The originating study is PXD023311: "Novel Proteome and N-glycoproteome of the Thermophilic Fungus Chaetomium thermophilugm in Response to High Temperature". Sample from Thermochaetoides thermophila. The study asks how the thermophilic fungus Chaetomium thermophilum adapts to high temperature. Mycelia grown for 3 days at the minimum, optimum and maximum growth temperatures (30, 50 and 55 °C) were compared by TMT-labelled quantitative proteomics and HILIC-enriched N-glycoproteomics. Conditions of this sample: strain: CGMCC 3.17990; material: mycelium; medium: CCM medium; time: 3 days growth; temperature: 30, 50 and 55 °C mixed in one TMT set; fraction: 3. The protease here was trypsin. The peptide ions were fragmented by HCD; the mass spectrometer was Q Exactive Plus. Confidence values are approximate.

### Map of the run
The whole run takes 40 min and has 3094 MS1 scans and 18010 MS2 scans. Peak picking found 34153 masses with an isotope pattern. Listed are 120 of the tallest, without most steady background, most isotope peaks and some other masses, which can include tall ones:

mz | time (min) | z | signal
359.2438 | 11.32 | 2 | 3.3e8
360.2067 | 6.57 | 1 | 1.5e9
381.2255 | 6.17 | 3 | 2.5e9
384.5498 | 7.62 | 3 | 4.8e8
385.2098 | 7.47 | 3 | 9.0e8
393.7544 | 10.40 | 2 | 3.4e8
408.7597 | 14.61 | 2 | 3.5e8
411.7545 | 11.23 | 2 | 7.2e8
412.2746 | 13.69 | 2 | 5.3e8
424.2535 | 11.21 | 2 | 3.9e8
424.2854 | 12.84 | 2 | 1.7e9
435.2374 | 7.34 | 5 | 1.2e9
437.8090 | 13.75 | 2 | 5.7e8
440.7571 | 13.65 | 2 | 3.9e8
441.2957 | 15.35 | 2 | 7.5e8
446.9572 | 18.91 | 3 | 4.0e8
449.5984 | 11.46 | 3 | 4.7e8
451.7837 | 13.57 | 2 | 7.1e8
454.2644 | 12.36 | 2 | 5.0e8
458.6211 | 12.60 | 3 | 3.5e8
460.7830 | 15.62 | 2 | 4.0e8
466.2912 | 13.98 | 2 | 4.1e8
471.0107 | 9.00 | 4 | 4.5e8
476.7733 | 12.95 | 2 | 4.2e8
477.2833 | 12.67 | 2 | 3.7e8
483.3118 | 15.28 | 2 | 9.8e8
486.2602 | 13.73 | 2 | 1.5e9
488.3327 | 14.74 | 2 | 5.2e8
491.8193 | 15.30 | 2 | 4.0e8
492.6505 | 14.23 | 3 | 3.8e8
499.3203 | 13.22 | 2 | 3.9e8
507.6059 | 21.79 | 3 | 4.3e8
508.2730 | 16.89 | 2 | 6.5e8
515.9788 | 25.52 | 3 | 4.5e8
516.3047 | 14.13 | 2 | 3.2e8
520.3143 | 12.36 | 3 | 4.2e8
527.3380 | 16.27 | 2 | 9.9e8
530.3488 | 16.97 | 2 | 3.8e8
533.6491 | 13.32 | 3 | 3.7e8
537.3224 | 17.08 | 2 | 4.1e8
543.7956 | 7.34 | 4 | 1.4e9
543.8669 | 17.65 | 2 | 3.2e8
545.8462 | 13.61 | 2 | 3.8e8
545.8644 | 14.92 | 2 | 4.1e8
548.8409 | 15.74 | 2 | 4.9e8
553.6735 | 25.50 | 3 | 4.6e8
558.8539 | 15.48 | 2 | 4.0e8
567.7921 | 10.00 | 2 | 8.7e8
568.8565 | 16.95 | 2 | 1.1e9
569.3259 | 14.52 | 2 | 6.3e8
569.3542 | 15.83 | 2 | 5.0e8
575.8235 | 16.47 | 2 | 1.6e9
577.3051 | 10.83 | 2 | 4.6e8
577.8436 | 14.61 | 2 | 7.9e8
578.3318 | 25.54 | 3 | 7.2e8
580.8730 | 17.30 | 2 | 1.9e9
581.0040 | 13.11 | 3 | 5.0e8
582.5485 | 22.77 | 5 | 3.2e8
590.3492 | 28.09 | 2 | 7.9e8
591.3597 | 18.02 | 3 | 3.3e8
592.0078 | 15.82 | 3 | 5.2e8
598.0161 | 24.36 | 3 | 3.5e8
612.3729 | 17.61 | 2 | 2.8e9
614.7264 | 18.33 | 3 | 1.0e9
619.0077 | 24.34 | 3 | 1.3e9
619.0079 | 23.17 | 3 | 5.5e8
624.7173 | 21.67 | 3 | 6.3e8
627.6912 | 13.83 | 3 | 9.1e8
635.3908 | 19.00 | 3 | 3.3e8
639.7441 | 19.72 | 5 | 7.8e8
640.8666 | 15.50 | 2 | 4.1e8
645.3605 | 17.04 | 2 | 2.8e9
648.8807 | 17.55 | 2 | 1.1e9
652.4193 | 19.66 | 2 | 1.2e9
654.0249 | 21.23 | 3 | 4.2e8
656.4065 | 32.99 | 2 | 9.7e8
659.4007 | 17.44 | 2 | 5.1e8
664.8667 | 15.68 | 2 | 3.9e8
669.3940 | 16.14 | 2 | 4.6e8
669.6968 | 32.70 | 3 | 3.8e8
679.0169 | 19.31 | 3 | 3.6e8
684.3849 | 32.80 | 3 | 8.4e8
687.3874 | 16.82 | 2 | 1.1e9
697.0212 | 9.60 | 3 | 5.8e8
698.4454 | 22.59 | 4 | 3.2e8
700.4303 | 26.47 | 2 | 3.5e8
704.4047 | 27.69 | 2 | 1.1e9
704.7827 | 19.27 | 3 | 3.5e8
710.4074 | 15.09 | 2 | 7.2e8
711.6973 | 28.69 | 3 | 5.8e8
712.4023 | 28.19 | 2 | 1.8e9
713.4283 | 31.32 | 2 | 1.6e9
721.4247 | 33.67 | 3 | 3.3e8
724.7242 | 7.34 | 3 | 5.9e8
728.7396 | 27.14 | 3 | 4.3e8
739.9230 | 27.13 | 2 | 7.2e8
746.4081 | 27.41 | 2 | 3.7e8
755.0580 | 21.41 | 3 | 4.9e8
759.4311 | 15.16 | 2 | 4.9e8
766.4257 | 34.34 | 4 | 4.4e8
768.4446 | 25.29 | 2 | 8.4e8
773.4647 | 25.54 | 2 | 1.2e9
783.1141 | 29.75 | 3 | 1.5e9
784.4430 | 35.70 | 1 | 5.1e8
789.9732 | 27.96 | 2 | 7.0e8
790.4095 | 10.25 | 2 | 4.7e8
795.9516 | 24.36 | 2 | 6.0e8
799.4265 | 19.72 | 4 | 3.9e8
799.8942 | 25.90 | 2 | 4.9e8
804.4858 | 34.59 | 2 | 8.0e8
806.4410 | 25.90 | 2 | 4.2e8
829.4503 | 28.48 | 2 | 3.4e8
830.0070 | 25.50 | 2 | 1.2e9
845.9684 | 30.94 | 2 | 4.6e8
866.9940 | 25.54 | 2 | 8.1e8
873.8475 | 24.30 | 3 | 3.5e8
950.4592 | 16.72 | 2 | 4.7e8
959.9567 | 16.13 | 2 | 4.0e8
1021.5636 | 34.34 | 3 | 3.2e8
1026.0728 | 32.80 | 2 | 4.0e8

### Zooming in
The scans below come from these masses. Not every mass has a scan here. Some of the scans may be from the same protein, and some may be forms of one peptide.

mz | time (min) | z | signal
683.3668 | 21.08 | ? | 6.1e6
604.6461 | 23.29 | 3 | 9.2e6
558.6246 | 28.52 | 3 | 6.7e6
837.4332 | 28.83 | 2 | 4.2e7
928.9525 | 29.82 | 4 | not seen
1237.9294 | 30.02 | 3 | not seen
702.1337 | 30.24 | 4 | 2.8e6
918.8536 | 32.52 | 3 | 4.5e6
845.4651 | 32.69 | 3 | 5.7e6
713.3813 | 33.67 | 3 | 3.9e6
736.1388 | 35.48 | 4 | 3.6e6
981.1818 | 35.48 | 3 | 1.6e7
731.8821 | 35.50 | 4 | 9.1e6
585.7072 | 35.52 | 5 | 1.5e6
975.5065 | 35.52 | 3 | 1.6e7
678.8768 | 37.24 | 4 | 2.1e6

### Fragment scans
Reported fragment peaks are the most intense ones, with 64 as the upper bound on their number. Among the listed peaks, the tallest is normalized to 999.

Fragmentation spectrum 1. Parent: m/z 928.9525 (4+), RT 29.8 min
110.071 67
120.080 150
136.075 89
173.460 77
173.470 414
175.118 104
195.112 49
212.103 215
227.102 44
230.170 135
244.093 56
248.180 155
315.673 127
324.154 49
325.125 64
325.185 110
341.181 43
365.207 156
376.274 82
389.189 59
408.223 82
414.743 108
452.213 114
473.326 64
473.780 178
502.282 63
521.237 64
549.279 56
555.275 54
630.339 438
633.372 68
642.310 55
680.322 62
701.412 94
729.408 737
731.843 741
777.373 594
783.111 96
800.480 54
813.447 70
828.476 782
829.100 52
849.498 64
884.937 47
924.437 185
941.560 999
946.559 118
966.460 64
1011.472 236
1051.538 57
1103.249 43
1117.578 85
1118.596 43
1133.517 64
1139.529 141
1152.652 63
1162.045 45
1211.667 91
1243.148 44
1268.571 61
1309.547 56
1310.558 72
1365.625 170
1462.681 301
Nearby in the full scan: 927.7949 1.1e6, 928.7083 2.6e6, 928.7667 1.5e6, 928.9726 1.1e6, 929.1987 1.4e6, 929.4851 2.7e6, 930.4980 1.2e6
Proposed sequence: (+229.16)-GNTQVVLPNLTESYSSSQDPPEQSFPMC(+57.02)TIR as its M+1 isotope, probability 0.98
Protein: peptidylprolyl isomerase (CTHT_0030680, G0S447, Chaetomium thermophilum)
Identified fragments: 120.080 = immonium F, 136.075 = immonium Y, 175.118 = y1, 195.112 = int PP, 212.103 = int PN, 227.102 = int PE, 230.170 = cleaved tag, 244.093 = int QD, 324.154 = int PPE, 325.185 = int LPN, 389.189 = y6^2, 452.213 = int PPEQ, 502.282 = b3, 549.279 = y4, 555.275 = int PNLTE, 630.339 = b4, 642.310 = int PNLTES, 680.322 = y5, 701.412 = a5, 729.408 = b5, 731.843 = y12^2, 777.373 = y6, 800.480 = a6, 828.476 = b6, 924.437 = y7, 941.560 = b7, 1011.472 = y8, 1139.529 = y9, 1152.652 = b9, 1268.571 = y10, 1365.625 = y11, 1462.681 = y12

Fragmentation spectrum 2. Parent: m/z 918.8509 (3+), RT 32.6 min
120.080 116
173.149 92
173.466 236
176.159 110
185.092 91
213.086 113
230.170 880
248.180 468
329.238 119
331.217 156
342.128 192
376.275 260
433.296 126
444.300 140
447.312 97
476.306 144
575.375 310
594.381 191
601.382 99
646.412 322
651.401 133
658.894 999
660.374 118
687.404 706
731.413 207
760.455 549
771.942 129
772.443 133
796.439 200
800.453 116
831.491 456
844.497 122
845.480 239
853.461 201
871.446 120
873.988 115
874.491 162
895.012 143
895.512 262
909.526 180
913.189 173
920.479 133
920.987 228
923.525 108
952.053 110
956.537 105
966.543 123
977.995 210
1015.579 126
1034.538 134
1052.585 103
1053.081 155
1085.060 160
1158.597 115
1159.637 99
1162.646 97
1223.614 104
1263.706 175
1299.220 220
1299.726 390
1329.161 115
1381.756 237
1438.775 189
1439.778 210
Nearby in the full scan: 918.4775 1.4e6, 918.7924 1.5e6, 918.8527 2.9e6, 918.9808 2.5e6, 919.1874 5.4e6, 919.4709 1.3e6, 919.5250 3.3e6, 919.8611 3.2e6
Proposed sequence: (+229.16)-TISEAIK(+229.16)D(+57.02)PEFVISDFAK(+229.16), probability 0.25 or (+229.16)-TISEAIK(+229.16)DPE(+57.02)FVISDFAK(+229.16), probability 0.25 or (+229.16)-TISEAIK(+229.16)DPEFVISD(+57.02)FAK(+229.16), probability 0.20
The peaks do not settle the modification site.
Protein: peptidylprolyl isomerase (CTHT_0030680, G0S447, Chaetomium thermophilum), if the peptide is right
Identified fragments for the first candidate: 120.080 = immonium F, 230.170 = cleaved tag, 331.217 = b1, 376.275 = y1, 444.300 = b2, 447.312 = y2, 594.381 = y3, 601.382 = b7^2, 660.374 = b4, 687.404 = b8^2, 731.413 = b5, 796.439 = y5, 800.453 = b10^2, 844.497 = b6, 873.988 = b11^2, 874.491 = b11^2 isotope, 909.526 = y6, 923.525 = b12^2, 1381.756 = y10

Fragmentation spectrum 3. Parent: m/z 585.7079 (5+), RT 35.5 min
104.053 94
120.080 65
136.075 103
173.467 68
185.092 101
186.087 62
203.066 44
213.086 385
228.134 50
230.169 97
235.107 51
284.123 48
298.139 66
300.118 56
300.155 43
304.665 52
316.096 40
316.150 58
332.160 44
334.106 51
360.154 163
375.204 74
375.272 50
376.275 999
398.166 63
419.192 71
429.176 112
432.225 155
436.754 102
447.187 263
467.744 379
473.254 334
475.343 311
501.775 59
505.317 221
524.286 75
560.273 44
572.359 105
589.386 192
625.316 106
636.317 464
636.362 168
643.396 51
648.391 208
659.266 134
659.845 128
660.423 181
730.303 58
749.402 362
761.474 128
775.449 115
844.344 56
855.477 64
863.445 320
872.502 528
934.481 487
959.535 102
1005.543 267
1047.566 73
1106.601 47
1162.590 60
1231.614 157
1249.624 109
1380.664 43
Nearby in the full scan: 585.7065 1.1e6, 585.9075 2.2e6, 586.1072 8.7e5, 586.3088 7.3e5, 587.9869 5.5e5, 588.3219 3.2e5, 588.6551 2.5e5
Proposed sequence: (+229.16)-QDYLNALDSMIIPDFSPDANVK(+229.16), probability 0.99
Protein: peptidylprolyl isomerase (CTHT_0030680, G0S447, Chaetomium thermophilum)
Identified fragments: 104.053 = immonium M, 120.080 = immonium F, 136.075 = immonium Y, 185.092 = int SP, 186.087 = int NA, 203.066 = int DS, 213.086 = int PD, 228.134 = int LN, 230.169 = cleaved tag, 235.107 = int FS, 284.123 = int PDA, 298.139 = int LDS-18, 300.118 = int SPD, 300.155 = int ALD, 316.096 = int DSM-18, 316.150 = int LDS, 332.160 = int SMI, 334.106 = int DSM, 360.154 = int PDF, 376.275 = y1, 398.166 = int PDAN, 436.754 = y6^2, 447.187 = int LDSM, 473.254 = b2, 475.343 = y2, 572.359 = y3-17, 589.386 = y3, 636.317 = b3, 643.396 = y4-17, 659.266 = int PDFSPD, 659.845 = y10^2, 660.423 = y4, 749.402 = b4, 775.449 = y5, 855.477 = y6-17, 863.445 = b5, 872.502 = y6, 934.481 = b6, 959.535 = y7, 1047.566 = b7, 1106.601 = y8, 1162.590 = b8, 1231.614 = b9-18, 1249.624 = b9, 1380.664 = b10

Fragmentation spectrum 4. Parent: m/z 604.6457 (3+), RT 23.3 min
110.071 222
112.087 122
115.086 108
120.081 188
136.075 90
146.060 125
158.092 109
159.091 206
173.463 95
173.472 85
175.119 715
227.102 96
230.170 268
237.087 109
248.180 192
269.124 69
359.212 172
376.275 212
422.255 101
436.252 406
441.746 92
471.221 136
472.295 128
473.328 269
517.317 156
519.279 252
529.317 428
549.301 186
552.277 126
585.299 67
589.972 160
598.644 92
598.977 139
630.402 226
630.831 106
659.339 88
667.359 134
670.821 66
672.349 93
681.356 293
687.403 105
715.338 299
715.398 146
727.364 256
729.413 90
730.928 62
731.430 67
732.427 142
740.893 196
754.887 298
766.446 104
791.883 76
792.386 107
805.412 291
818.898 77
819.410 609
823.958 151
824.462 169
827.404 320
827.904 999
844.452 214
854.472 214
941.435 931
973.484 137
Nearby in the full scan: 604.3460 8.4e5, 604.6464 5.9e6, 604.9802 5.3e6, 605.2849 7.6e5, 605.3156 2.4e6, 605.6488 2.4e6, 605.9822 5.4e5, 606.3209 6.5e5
Proposed sequence: (+229.16)-ELGWRPEYTFER, probability 0.99
Protein: NAD-dependent epimerase/dehydratase domain-containing protein (CTHT_0003780, G0RZQ3, Chaetomium thermophilum)
Identified fragments: 112.087 = immonium R-17, 120.081 = immonium F, 136.075 = immonium Y, 158.092 = y1-17, 159.091 = immonium W, 175.119 = y1, 227.102 = int PE, 230.170 = cleaved tag, 359.212 = b1, 436.252 = b5^2, 471.221 = y7^2, 472.295 = b2, 529.317 = b3, 549.301 = b7^2, 552.277 = y4, 598.644 = precursor-18^3, 598.977 = precursor-17^3, 630.831 = b8^2, 670.821 = y10^2, 672.349 = b9-18^2, 681.356 = b9^2, 687.403 = a4, 715.338 = y5, 715.398 = b4, 727.364 = y11^2, 754.887 = b10^2, 819.410 = b11^2, 854.472 = b5-17, 941.435 = y7

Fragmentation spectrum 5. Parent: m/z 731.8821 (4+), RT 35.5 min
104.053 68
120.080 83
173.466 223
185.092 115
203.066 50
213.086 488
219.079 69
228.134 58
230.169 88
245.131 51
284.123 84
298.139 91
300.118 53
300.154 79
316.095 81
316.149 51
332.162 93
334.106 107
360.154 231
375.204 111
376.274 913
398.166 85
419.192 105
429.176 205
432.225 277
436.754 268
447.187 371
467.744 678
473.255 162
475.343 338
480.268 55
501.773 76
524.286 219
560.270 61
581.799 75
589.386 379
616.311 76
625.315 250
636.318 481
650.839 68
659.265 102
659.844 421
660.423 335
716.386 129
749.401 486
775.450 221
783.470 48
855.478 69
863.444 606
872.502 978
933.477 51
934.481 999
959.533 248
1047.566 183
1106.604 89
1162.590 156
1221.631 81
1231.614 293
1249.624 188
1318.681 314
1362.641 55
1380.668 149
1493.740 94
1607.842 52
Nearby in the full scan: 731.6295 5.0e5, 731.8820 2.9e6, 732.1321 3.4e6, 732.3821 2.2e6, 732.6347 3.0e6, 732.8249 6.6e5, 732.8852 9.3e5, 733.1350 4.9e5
Same neutral mass as scan 3, at another charge and at about the same time. Shared peaks include scan 3's y3, y4, y5, y6, y6^2, y7, y8 and y10^2.
Proposed sequence: (+229.16)-QDYLNALDSMIIPDFSPDANVK(+229.16), probability 0.99
Protein: peptidylprolyl isomerase (CTHT_0030680, G0S447, Chaetomium thermophilum)
Identified fragments: 104.053 = immonium M, 120.080 = immonium F, 185.092 = int SP, 203.066 = int DS, 213.086 = int PD, 219.079 = int SM, 228.134 = int LN, 230.169 = cleaved tag, 245.131 = int MI, 284.123 = int PDA, 298.139 = int LDS-18, 300.118 = int SPD, 300.154 = int ALD, 316.095 = int DSM-18, 316.149 = int LDS, 332.162 = int SMI, 334.106 = int DSM, 360.154 = int PDF, 376.274 = y1, 398.166 = int PDAN, 436.754 = y6^2, 447.187 = int LDSM, 473.255 = b2, 475.343 = y2, 480.268 = y7^2, 589.386 = y3, 636.318 = b3, 650.839 = y10-18^2, 659.265 = int PDFSPD, 659.844 = y10^2, 660.423 = y4, 716.386 = y11^2, 749.401 = b4, 775.450 = y5, 855.478 = y6-17, 863.444 = b5, 872.502 = y6, 934.481 = b6, 959.533 = y7, 1047.566 = b7, 1106.604 = y8, 1162.590 = b8, 1221.631 = y9, 1231.614 = b9-18, 1249.624 = b9, 1318.681 = y10, 1362.641 = b10-18, 1380.668 = b10, 1493.740 = b11

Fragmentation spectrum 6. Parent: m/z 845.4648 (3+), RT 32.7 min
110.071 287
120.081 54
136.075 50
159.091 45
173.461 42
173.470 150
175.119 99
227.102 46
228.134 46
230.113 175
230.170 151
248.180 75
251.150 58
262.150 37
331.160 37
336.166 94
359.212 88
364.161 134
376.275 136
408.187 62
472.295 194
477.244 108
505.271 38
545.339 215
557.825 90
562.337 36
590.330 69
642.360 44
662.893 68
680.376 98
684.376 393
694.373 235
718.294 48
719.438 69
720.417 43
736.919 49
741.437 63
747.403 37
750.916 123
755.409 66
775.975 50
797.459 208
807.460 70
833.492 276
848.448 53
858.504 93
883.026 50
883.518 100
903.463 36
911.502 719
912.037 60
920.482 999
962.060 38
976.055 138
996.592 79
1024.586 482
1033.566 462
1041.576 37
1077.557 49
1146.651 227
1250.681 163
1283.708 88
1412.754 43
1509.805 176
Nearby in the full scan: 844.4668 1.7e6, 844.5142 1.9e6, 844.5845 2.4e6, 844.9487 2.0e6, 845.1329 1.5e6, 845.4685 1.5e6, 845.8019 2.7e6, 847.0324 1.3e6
Proposed sequence: (+229.16)-ELPDINIPEHLLPYDLSVAR as its M+1 isotope, probability 0.99
Protein: Chitin synthase-like protein (CTHT_0049020, G0SB61, Chaetomium thermophilum)
Identified fragments: 110.071 = immonium H, 136.075 = immonium Y, 175.119 = y1, 227.102 = int PE, 228.134 = int IN, 230.170 = cleaved tag, 251.150 = int HL, 359.212 = b1, 364.161 = int PEH, 472.295 = b2, 477.244 = int IPEH, 545.339 = y5, 590.330 = int PEHLL, 642.360 = y11^2, 684.376 = b4, 694.373 = b10^2, 750.916 = b11^2, 755.409 = y13^2, 797.459 = b5, 807.460 = b12^2, 903.463 = y8-17, 911.502 = b6, 920.482 = y8, 996.592 = a7, 1024.586 = b7, 1033.566 = y9, 1146.651 = y10, 1250.681 = b9, 1283.708 = y11, 1412.754 = y12, 1509.805 = y13

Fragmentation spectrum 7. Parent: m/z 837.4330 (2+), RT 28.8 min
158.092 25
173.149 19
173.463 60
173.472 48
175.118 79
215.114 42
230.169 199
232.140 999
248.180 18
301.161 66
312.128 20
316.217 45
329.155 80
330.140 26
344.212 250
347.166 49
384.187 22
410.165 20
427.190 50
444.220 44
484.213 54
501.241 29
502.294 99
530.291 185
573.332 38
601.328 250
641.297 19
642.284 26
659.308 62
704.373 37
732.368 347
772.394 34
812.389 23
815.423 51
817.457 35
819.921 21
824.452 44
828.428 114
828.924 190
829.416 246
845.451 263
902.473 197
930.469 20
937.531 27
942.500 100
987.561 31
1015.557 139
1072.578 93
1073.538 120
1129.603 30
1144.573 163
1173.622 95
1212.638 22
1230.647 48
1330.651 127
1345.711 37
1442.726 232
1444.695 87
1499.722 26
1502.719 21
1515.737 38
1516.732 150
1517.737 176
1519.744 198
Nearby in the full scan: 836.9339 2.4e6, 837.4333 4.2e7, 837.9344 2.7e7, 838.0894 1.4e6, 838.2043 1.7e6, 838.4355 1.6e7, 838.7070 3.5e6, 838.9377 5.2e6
Proposed sequence: (+229.16)-NWAMIGLGTGPN(+0.98)GR, probability 0.99
Protein: peptidylprolyl isomerase (CTHT_0030680, G0S447, Chaetomium thermophilum)
Identified fragments: 158.092 = y1-17, 175.118 = y1, 215.114 = y2-17, 230.169 = cleaved tag, 232.140 = y2, 316.217 = a1, 329.155 = y3-18, 330.140 = y3-17, 344.212 = b1, 347.166 = y3, 427.190 = y4-17, 444.220 = y4, 484.213 = y5-17, 501.241 = y5, 502.294 = a2, 530.291 = b2, 573.332 = a3, 601.328 = b3, 641.297 = y7-18, 642.284 = y7-17, 659.308 = y7, 704.373 = a4, 732.368 = b4, 772.394 = y8, 812.389 = y9-17, 817.457 = a5, 828.428 = precursor-18^2, 828.924 = precursor-17^2, 829.416 = y9, 845.451 = b5, 902.473 = b6, 942.500 = y10, 987.561 = a7, 1015.557 = b7, 1072.578 = b8, 1073.538 = y11, 1144.573 = y12, 1173.622 = b9, 1212.638 = b10-18, 1230.647 = b10, 1330.651 = y13, 1442.726 = b12

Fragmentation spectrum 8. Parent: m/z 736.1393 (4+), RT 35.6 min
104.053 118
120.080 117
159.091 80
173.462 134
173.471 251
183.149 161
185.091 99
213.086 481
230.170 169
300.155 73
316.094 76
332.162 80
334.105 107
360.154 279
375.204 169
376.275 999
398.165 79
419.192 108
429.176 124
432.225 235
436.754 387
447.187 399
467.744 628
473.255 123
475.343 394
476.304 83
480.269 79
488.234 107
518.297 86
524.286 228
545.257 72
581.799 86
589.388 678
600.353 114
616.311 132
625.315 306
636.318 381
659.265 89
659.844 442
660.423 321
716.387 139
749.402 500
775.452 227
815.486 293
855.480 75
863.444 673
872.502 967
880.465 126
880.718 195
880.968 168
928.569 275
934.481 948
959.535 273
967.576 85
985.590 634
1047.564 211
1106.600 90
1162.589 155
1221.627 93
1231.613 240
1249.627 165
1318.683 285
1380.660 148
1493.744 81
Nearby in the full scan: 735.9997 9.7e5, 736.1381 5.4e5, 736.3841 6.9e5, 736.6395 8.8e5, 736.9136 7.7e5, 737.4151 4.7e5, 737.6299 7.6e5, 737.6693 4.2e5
Proposed sequence: (+229.16)-QDYLNALDSM(+15.99)IIPDFSPDANVK(+229.16) as its M+1 isotope, probability 0.90
Protein: peptidylprolyl isomerase (CTHT_0030680, G0S447, Chaetomium thermophilum)
Identified fragments: 104.053 = immonium M, 120.080 = immonium F, 185.091 = int SP, 213.086 = int PD, 230.170 = cleaved tag, 300.155 = int ALD, 332.162 = int FSP, 360.154 = int PDF, 376.275 = y1, 398.165 = int PDAN, 436.754 = y6^2, 447.187 = int PDFS, 473.255 = b2, 475.343 = y2, 480.269 = y7^2, 589.388 = y3, 636.318 = b3, 659.265 = int PDFSPD, 659.844 = y10^2, 660.423 = y4, 716.387 = y11^2, 749.402 = b4, 775.452 = y5, 855.480 = y6-17, 863.444 = b5, 872.502 = y6, 934.481 = b6, 959.535 = y7, 1047.564 = b7, 1106.600 = y8, 1162.589 = b8, 1221.627 = y9, 1231.613 = b9-18, 1249.627 = b9, 1318.683 = y10

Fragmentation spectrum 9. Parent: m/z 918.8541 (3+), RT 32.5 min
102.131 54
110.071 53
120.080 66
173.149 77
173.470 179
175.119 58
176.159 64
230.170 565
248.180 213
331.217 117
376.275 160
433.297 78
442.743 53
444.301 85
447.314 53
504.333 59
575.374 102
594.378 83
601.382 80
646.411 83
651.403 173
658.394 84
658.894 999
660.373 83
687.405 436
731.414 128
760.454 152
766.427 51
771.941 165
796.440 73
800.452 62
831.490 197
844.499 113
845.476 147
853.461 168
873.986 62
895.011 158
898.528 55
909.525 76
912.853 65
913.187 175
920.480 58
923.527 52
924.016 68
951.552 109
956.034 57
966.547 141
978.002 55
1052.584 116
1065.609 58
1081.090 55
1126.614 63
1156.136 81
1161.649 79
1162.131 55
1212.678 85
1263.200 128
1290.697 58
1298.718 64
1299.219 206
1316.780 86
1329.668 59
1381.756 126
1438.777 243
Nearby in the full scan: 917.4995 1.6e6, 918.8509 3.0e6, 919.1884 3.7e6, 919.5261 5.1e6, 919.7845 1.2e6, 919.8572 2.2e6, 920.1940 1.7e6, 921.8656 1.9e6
Proposed sequence: (+229.16)-TISEAIK(+229.16)DPEFVISD(+57.02)FAK(+229.16), probability 0.65
Protein: peptidylprolyl isomerase (CTHT_0030680, G0S447, Chaetomium thermophilum), if the peptide is right
Identified fragments: 120.080 = immonium F, 230.170 = cleaved tag, 331.217 = b1, 376.275 = y1, 444.301 = b2, 447.314 = y2, 594.378 = y3, 601.382 = b7^2, 658.894 = b8^2, 660.373 = b4, 731.414 = b5, 766.427 = y4, 771.941 = b10^2, 844.499 = b6, 845.476 = b11^2, 853.461 = y5, 895.011 = b12^2, 912.853 = precursor-18^3, 913.187 = precursor-17^3, 951.552 = b13^2, 956.034 = y12^2, 966.547 = y6, 1065.609 = y7, 1081.090 = b15^2, 1156.136 = y16^2, 1212.678 = y8, 1316.780 = b8, 1438.777 = y10

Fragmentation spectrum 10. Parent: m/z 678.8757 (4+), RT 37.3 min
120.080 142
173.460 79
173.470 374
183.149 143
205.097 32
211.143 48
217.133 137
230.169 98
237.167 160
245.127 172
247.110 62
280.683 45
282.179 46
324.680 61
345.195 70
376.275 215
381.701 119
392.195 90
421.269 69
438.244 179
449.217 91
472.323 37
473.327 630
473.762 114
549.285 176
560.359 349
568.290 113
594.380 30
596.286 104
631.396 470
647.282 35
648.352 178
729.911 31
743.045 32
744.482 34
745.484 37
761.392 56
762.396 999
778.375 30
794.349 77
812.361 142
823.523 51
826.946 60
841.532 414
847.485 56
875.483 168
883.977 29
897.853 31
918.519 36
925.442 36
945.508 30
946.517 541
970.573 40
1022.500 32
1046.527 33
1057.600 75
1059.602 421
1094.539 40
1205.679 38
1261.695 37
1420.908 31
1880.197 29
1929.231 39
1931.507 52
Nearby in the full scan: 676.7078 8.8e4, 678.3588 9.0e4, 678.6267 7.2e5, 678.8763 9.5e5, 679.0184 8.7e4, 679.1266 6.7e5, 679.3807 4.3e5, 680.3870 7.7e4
Proposed sequence: (+229.16)-N(+0.98)GFVNLALPFFGFSEPIASPK(+229.16) as its M+1 isotope, probability 0.90
Protein: peptidylprolyl isomerase (CTHT_0030680, G0S447, Chaetomium thermophilum)
Identified fragments: 120.080 = immonium F, 183.149 = int LP-28, 205.097 = int GF, 211.143 = int LP, 217.133 = int PF-28, 230.169 = cleaved tag, 237.167 = y2^2, 245.127 = int PF, 280.683 = y3^2, 282.179 = int ALP, 345.195 = b1, 376.275 = y1, 392.195 = int PFF, 421.269 = y6^2, 449.217 = int PFFG, 473.327 = y2, 549.285 = b3, 560.359 = y3, 596.286 = int PFFGF, 631.396 = y4, 648.352 = b4, 744.482 = y5, 745.484 = y5 isotope, 762.396 = b5, 823.523 = y6-18, 826.946 = y13^2, 841.532 = y6, 847.485 = a6, 875.483 = b6, 918.519 = a7, 946.517 = b7, 970.573 = y7, 1057.600 = y8, 1059.602 = b8, 1261.695 = y10

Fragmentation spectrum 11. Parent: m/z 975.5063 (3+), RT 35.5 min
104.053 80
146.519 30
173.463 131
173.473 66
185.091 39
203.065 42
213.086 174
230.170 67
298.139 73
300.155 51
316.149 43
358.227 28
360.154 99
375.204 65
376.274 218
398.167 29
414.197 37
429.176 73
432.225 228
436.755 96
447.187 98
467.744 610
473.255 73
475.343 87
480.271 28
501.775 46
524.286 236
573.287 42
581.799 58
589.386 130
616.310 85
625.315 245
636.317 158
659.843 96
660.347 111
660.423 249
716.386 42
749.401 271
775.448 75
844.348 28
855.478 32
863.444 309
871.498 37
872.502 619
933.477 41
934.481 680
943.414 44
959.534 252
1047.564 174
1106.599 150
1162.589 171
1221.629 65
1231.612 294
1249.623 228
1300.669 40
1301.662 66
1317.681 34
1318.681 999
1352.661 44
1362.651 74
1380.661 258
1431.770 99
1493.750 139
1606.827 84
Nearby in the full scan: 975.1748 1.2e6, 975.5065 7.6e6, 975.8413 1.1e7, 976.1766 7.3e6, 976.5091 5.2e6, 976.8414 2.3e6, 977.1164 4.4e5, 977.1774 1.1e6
Same neutral mass as scan 5, in a different charge state and at about the same time. Recurring here: scan 5's y6^2, y7, y7^2, y8, y9, y10, y10^2 and y11^2.
Proposed sequence: (+229.16)-QDYLNALDSMIIPDFSPDANVK(+229.16), probability 0.99
Protein: peptidylprolyl isomerase (CTHT_0030680, G0S447, Chaetomium thermophilum)
Identified fragments: 104.053 = immonium M, 185.091 = int SP, 203.065 = int DS, 213.086 = int PD, 230.170 = cleaved tag, 298.139 = int LDS-18, 300.155 = int ALD, 316.149 = int LDS, 358.227 = b1, 360.154 = int PDF, 376.274 = y1, 398.167 = int PDAN, 414.197 = int NALD, 436.755 = y6^2, 447.187 = int LDSM, 473.255 = b2, 475.343 = y2, 480.271 = y7^2, 589.386 = y3, 636.317 = b3, 659.843 = y10^2, 660.347 = y10^2 isotope, 660.423 = y4, 716.386 = y11^2, 749.401 = b4, 775.448 = y5, 855.478 = y6-17, 863.444 = b5, 872.502 = y6, 934.481 = b6, 959.534 = y7, 1047.564 = b7, 1106.599 = y8, 1162.589 = b8, 1221.629 = y9, 1231.612 = b9-18, 1249.623 = b9, 1300.669 = y10-18, 1301.662 = y10-17, 1318.681 = y10, 1352.661 = a10, 1362.651 = b10-18, 1380.661 = b10, 1431.770 = y11, 1493.750 = b11, 1606.827 = b12

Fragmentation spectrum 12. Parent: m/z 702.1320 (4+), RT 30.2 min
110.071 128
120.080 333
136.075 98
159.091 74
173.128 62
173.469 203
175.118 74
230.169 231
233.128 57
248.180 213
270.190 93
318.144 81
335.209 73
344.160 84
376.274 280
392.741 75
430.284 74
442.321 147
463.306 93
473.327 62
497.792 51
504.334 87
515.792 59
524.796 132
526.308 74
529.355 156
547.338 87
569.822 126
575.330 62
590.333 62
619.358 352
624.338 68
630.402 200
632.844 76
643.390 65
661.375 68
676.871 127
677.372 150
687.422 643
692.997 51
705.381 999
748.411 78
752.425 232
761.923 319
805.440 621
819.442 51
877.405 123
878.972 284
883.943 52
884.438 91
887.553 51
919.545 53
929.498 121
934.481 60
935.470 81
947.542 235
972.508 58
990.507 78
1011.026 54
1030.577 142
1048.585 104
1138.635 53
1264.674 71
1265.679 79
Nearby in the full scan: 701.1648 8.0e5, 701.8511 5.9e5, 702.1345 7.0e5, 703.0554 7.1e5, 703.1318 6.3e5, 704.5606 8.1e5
Proposed sequence: (+229.16)-VTVTGPYTFSIGDVSGLGEYK(+229.16)R as its M+1 isotope, probability 0.90
Protein: peptidylprolyl isomerase (CTHT_0030680, G0S447, Chaetomium thermophilum)
Identified fragments: 120.080 = immonium F, 136.075 = immonium Y, 175.118 = y1, 230.169 = cleaved tag, 318.144 = int GPY, 430.284 = b2, 497.792 = y6^2, 526.308 = y7^2, 529.355 = b3, 569.822 = y8^2, 619.358 = y9^2, 630.402 = b4, 676.871 = y10^2, 677.372 = y10^2 isotope, 687.422 = b5, 705.381 = y11^2, 761.923 = y12^2, 805.440 = y13^2, 878.972 = y14^2, 919.545 = a7, 929.498 = y15^2, 947.542 = b7, 1011.026 = y16^2, 1030.577 = b8-18, 1048.585 = b8, 1138.635 = y8, 1264.674 = b10-18, 1265.679 = b10-18 isotope

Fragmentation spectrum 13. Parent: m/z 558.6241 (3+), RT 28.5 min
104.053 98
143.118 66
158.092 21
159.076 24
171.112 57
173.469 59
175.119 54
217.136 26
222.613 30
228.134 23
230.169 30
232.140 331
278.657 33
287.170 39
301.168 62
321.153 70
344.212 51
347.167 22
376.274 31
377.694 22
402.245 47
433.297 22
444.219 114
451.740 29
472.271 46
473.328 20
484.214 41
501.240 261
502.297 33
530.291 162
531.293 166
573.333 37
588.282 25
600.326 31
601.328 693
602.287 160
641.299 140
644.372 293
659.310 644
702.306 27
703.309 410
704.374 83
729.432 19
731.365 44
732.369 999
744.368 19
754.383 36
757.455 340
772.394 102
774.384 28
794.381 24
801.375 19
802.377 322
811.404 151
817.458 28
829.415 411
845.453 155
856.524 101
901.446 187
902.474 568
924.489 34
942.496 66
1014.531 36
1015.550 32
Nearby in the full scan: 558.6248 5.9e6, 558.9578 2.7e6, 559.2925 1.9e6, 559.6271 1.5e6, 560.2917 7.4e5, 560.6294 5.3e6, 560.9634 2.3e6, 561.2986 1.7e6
Same neutral mass as scan 7, in a different charge state and at about the same time. Shared peaks include scan 7's y2, y3, y4, y5, y7, y8, y9 and y10.
Proposed sequence: (+229.16)-NWAMIGLGTGPN(+0.98)GR, probability 0.99
Protein: peptidylprolyl isomerase (CTHT_0030680, G0S447, Chaetomium thermophilum)
Identified fragments: 104.053 = immonium M, 143.118 = int IG-28, 158.092 = y1-17, 159.076 = int GT, 171.112 = int IG, 175.119 = y1, 222.613 = y4^2, 228.134 = int GLG, 230.169 = cleaved tag, 232.140 = y2, 321.153 = y7-18^2, 344.212 = b1, 347.167 = y3, 377.694 = y8-18^2, 444.219 = y4, 484.214 = y5-17, 501.240 = y5, 502.297 = a2, 530.291 = b2, 573.333 = a3, 601.328 = b3, 602.287 = y6, 641.299 = y7-18, 659.310 = y7, 704.374 = a4, 732.369 = b4, 754.383 = y8-18, 772.394 = y8, 811.404 = y9-18, 817.458 = a5, 829.415 = y9, 845.453 = b5, 902.474 = b6, 924.489 = y10-18, 942.496 = y10, 1015.550 = b7

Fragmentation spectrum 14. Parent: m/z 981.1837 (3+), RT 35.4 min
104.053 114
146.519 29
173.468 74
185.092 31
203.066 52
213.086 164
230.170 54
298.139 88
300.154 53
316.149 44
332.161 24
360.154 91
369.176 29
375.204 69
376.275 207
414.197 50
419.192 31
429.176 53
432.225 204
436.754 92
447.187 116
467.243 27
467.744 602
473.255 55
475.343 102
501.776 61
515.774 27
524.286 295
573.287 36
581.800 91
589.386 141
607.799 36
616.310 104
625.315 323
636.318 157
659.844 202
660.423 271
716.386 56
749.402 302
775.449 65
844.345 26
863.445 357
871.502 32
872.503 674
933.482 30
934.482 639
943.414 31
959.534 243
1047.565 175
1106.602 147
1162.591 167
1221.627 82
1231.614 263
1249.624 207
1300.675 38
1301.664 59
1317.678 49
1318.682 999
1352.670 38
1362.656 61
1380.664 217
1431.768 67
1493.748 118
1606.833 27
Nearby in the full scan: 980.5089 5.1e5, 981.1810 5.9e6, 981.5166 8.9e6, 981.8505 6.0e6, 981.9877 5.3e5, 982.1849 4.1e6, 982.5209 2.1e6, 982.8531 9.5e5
Proposed sequence: (+229.16)-QDYLNALDSM(+15.99)IIPDFSPDANVK(+229.16) as its M+1 isotope, probability 0.90
Protein: peptidylprolyl isomerase (CTHT_0030680, G0S447, Chaetomium thermophilum)
Identified fragments: 104.053 = immonium M, 185.092 = int SP, 203.066 = int DS, 213.086 = int PD, 230.170 = cleaved tag, 298.139 = int LDS-18, 300.154 = int ALD, 316.149 = int LDS, 332.161 = int FSP, 360.154 = int PDF, 376.275 = y1, 414.197 = int NALD, 436.754 = y6^2, 447.187 = int PDFS, 473.255 = b2, 475.343 = y2, 589.386 = y3, 636.318 = b3, 659.844 = y10^2, 660.423 = y4, 716.386 = y11^2, 749.402 = b4, 775.449 = y5, 863.445 = b5, 872.503 = y6, 934.482 = b6, 959.534 = y7, 1047.565 = b7, 1106.602 = y8, 1162.591 = b8, 1221.627 = y9, 1231.614 = b9-18, 1249.624 = b9, 1300.675 = y10-18, 1301.664 = y10-17, 1318.682 = y10, 1431.768 = y11

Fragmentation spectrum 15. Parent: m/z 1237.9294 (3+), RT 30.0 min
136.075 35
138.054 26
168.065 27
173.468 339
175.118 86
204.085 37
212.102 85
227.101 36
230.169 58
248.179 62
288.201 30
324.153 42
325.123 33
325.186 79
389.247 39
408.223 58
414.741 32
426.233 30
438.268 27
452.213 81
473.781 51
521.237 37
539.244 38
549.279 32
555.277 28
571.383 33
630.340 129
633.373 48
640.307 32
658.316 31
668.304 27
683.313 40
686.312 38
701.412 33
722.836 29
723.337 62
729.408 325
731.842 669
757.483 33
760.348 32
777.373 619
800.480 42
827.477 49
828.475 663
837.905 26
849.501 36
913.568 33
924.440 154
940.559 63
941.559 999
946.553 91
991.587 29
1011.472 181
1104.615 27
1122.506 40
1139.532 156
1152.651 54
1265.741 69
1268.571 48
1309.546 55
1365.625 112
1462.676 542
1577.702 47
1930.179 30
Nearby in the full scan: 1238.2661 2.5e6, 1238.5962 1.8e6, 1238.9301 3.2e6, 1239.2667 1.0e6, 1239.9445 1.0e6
Proposed sequence: (+229.16)-GNTQVVLPNLTESYSSSQDPPEQSFPMC(+57.02)TIR, probability 0.99
Protein: peptidylprolyl isomerase (CTHT_0030680, G0S447, Chaetomium thermophilum)
Identified fragments: 136.075 = immonium Y, 175.118 = y1, 212.102 = int PN, 227.101 = int PE, 230.169 = cleaved tag, 288.201 = y2, 324.153 = int PPE, 325.186 = int LPN, 389.247 = y3, 426.233 = int PNLT, 438.268 = int LPNL, 452.213 = int PPEQ, 539.244 = int PPEQS, 549.279 = y4, 555.277 = int PNLTE, 630.340 = b4, 683.313 = y11^2, 686.312 = int PPEQSF, 701.412 = a5, 722.836 = y12-18^2, 729.408 = b5, 731.842 = y12^2, 760.348 = y6-17, 777.373 = y6, 800.480 = a6, 828.475 = b6, 913.568 = a7, 924.440 = y7, 941.559 = b7, 1011.472 = y8, 1122.506 = y9-17, 1139.532 = y9, 1152.651 = b9, 1265.741 = b10, 1268.571 = y10, 1365.625 = y11, 1462.676 = y12, 1577.702 = y13

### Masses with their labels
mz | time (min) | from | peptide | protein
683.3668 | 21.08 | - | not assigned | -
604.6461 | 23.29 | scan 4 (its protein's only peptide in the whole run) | (+229.16)-ELGWRPEYTFER | NAD-dependent epimerase/dehydratase domain-containing protein (G0RZQ3) (rests on one peptide)
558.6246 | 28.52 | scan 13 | (+229.16)-NWAMIGLGTGPN(+0.98)GR | peptidylprolyl isomerase (G0S447)
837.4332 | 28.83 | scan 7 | (+229.16)-NWAMIGLGTGPN(+0.98)GR | peptidylprolyl isomerase (G0S447)
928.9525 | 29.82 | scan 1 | (+229.16)-GNTQVVLPNLTESYSSSQDPPEQSFPMC(+57.02)TIR as its M+1 isotope | peptidylprolyl isomerase (G0S447)
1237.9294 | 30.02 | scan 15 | (+229.16)-GNTQVVLPNLTESYSSSQDPPEQSFPMC(+57.02)TIR | peptidylprolyl isomerase (G0S447)
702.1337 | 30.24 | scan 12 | (+229.16)-VTVTGPYTFSIGDVSGLGEYK(+229.16)R as its M+1 isotope | peptidylprolyl isomerase (G0S447)
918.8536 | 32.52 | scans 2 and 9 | (+229.16)-TISEAIK(+229.16)DPEFVISD(+57.02)FAK(+229.16) (uncertain) | peptidylprolyl isomerase (G0S447), if the peptide is right
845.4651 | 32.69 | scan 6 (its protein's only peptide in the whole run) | (+229.16)-ELPDINIPEHLLPYDLSVAR as its M+1 isotope | Chitin synthase-like protein (G0SB61) (rests on one peptide)
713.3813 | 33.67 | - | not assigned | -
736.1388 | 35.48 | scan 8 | (+229.16)-QDYLNALDSM(+15.99)IIPDFSPDANVK(+229.16) as its M+1 isotope | peptidylprolyl isomerase (G0S447)
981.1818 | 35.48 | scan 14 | (+229.16)-QDYLNALDSM(+15.99)IIPDFSPDANVK(+229.16) as its M+1 isotope | peptidylprolyl isomerase (G0S447)
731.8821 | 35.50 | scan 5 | (+229.16)-QDYLNALDSMIIPDFSPDANVK(+229.16) | peptidylprolyl isomerase (G0S447)
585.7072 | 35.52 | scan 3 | (+229.16)-QDYLNALDSMIIPDFSPDANVK(+229.16) | peptidylprolyl isomerase (G0S447)
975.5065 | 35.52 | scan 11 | (+229.16)-QDYLNALDSMIIPDFSPDANVK(+229.16) | peptidylprolyl isomerase (G0S447)
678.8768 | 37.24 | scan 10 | (+229.16)-N(+0.98)GFVNLALPFFGFSEPIASPK(+229.16) as its M+1 isotope | peptidylprolyl isomerase (G0S447)

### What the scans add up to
- Scans 1, 3, 5, 7, 8, 10, 11, 12, 13, 14 and 15: 5 peptides of peptidylprolyl isomerase (CTHT_0030680, G0S447, Chaetomium thermophilum). These scans cover residues 391-412, 606-619, 727-757, 907-928 and 1049-1069 of its 1181 residues. Scans 2 and 9 may belong here too.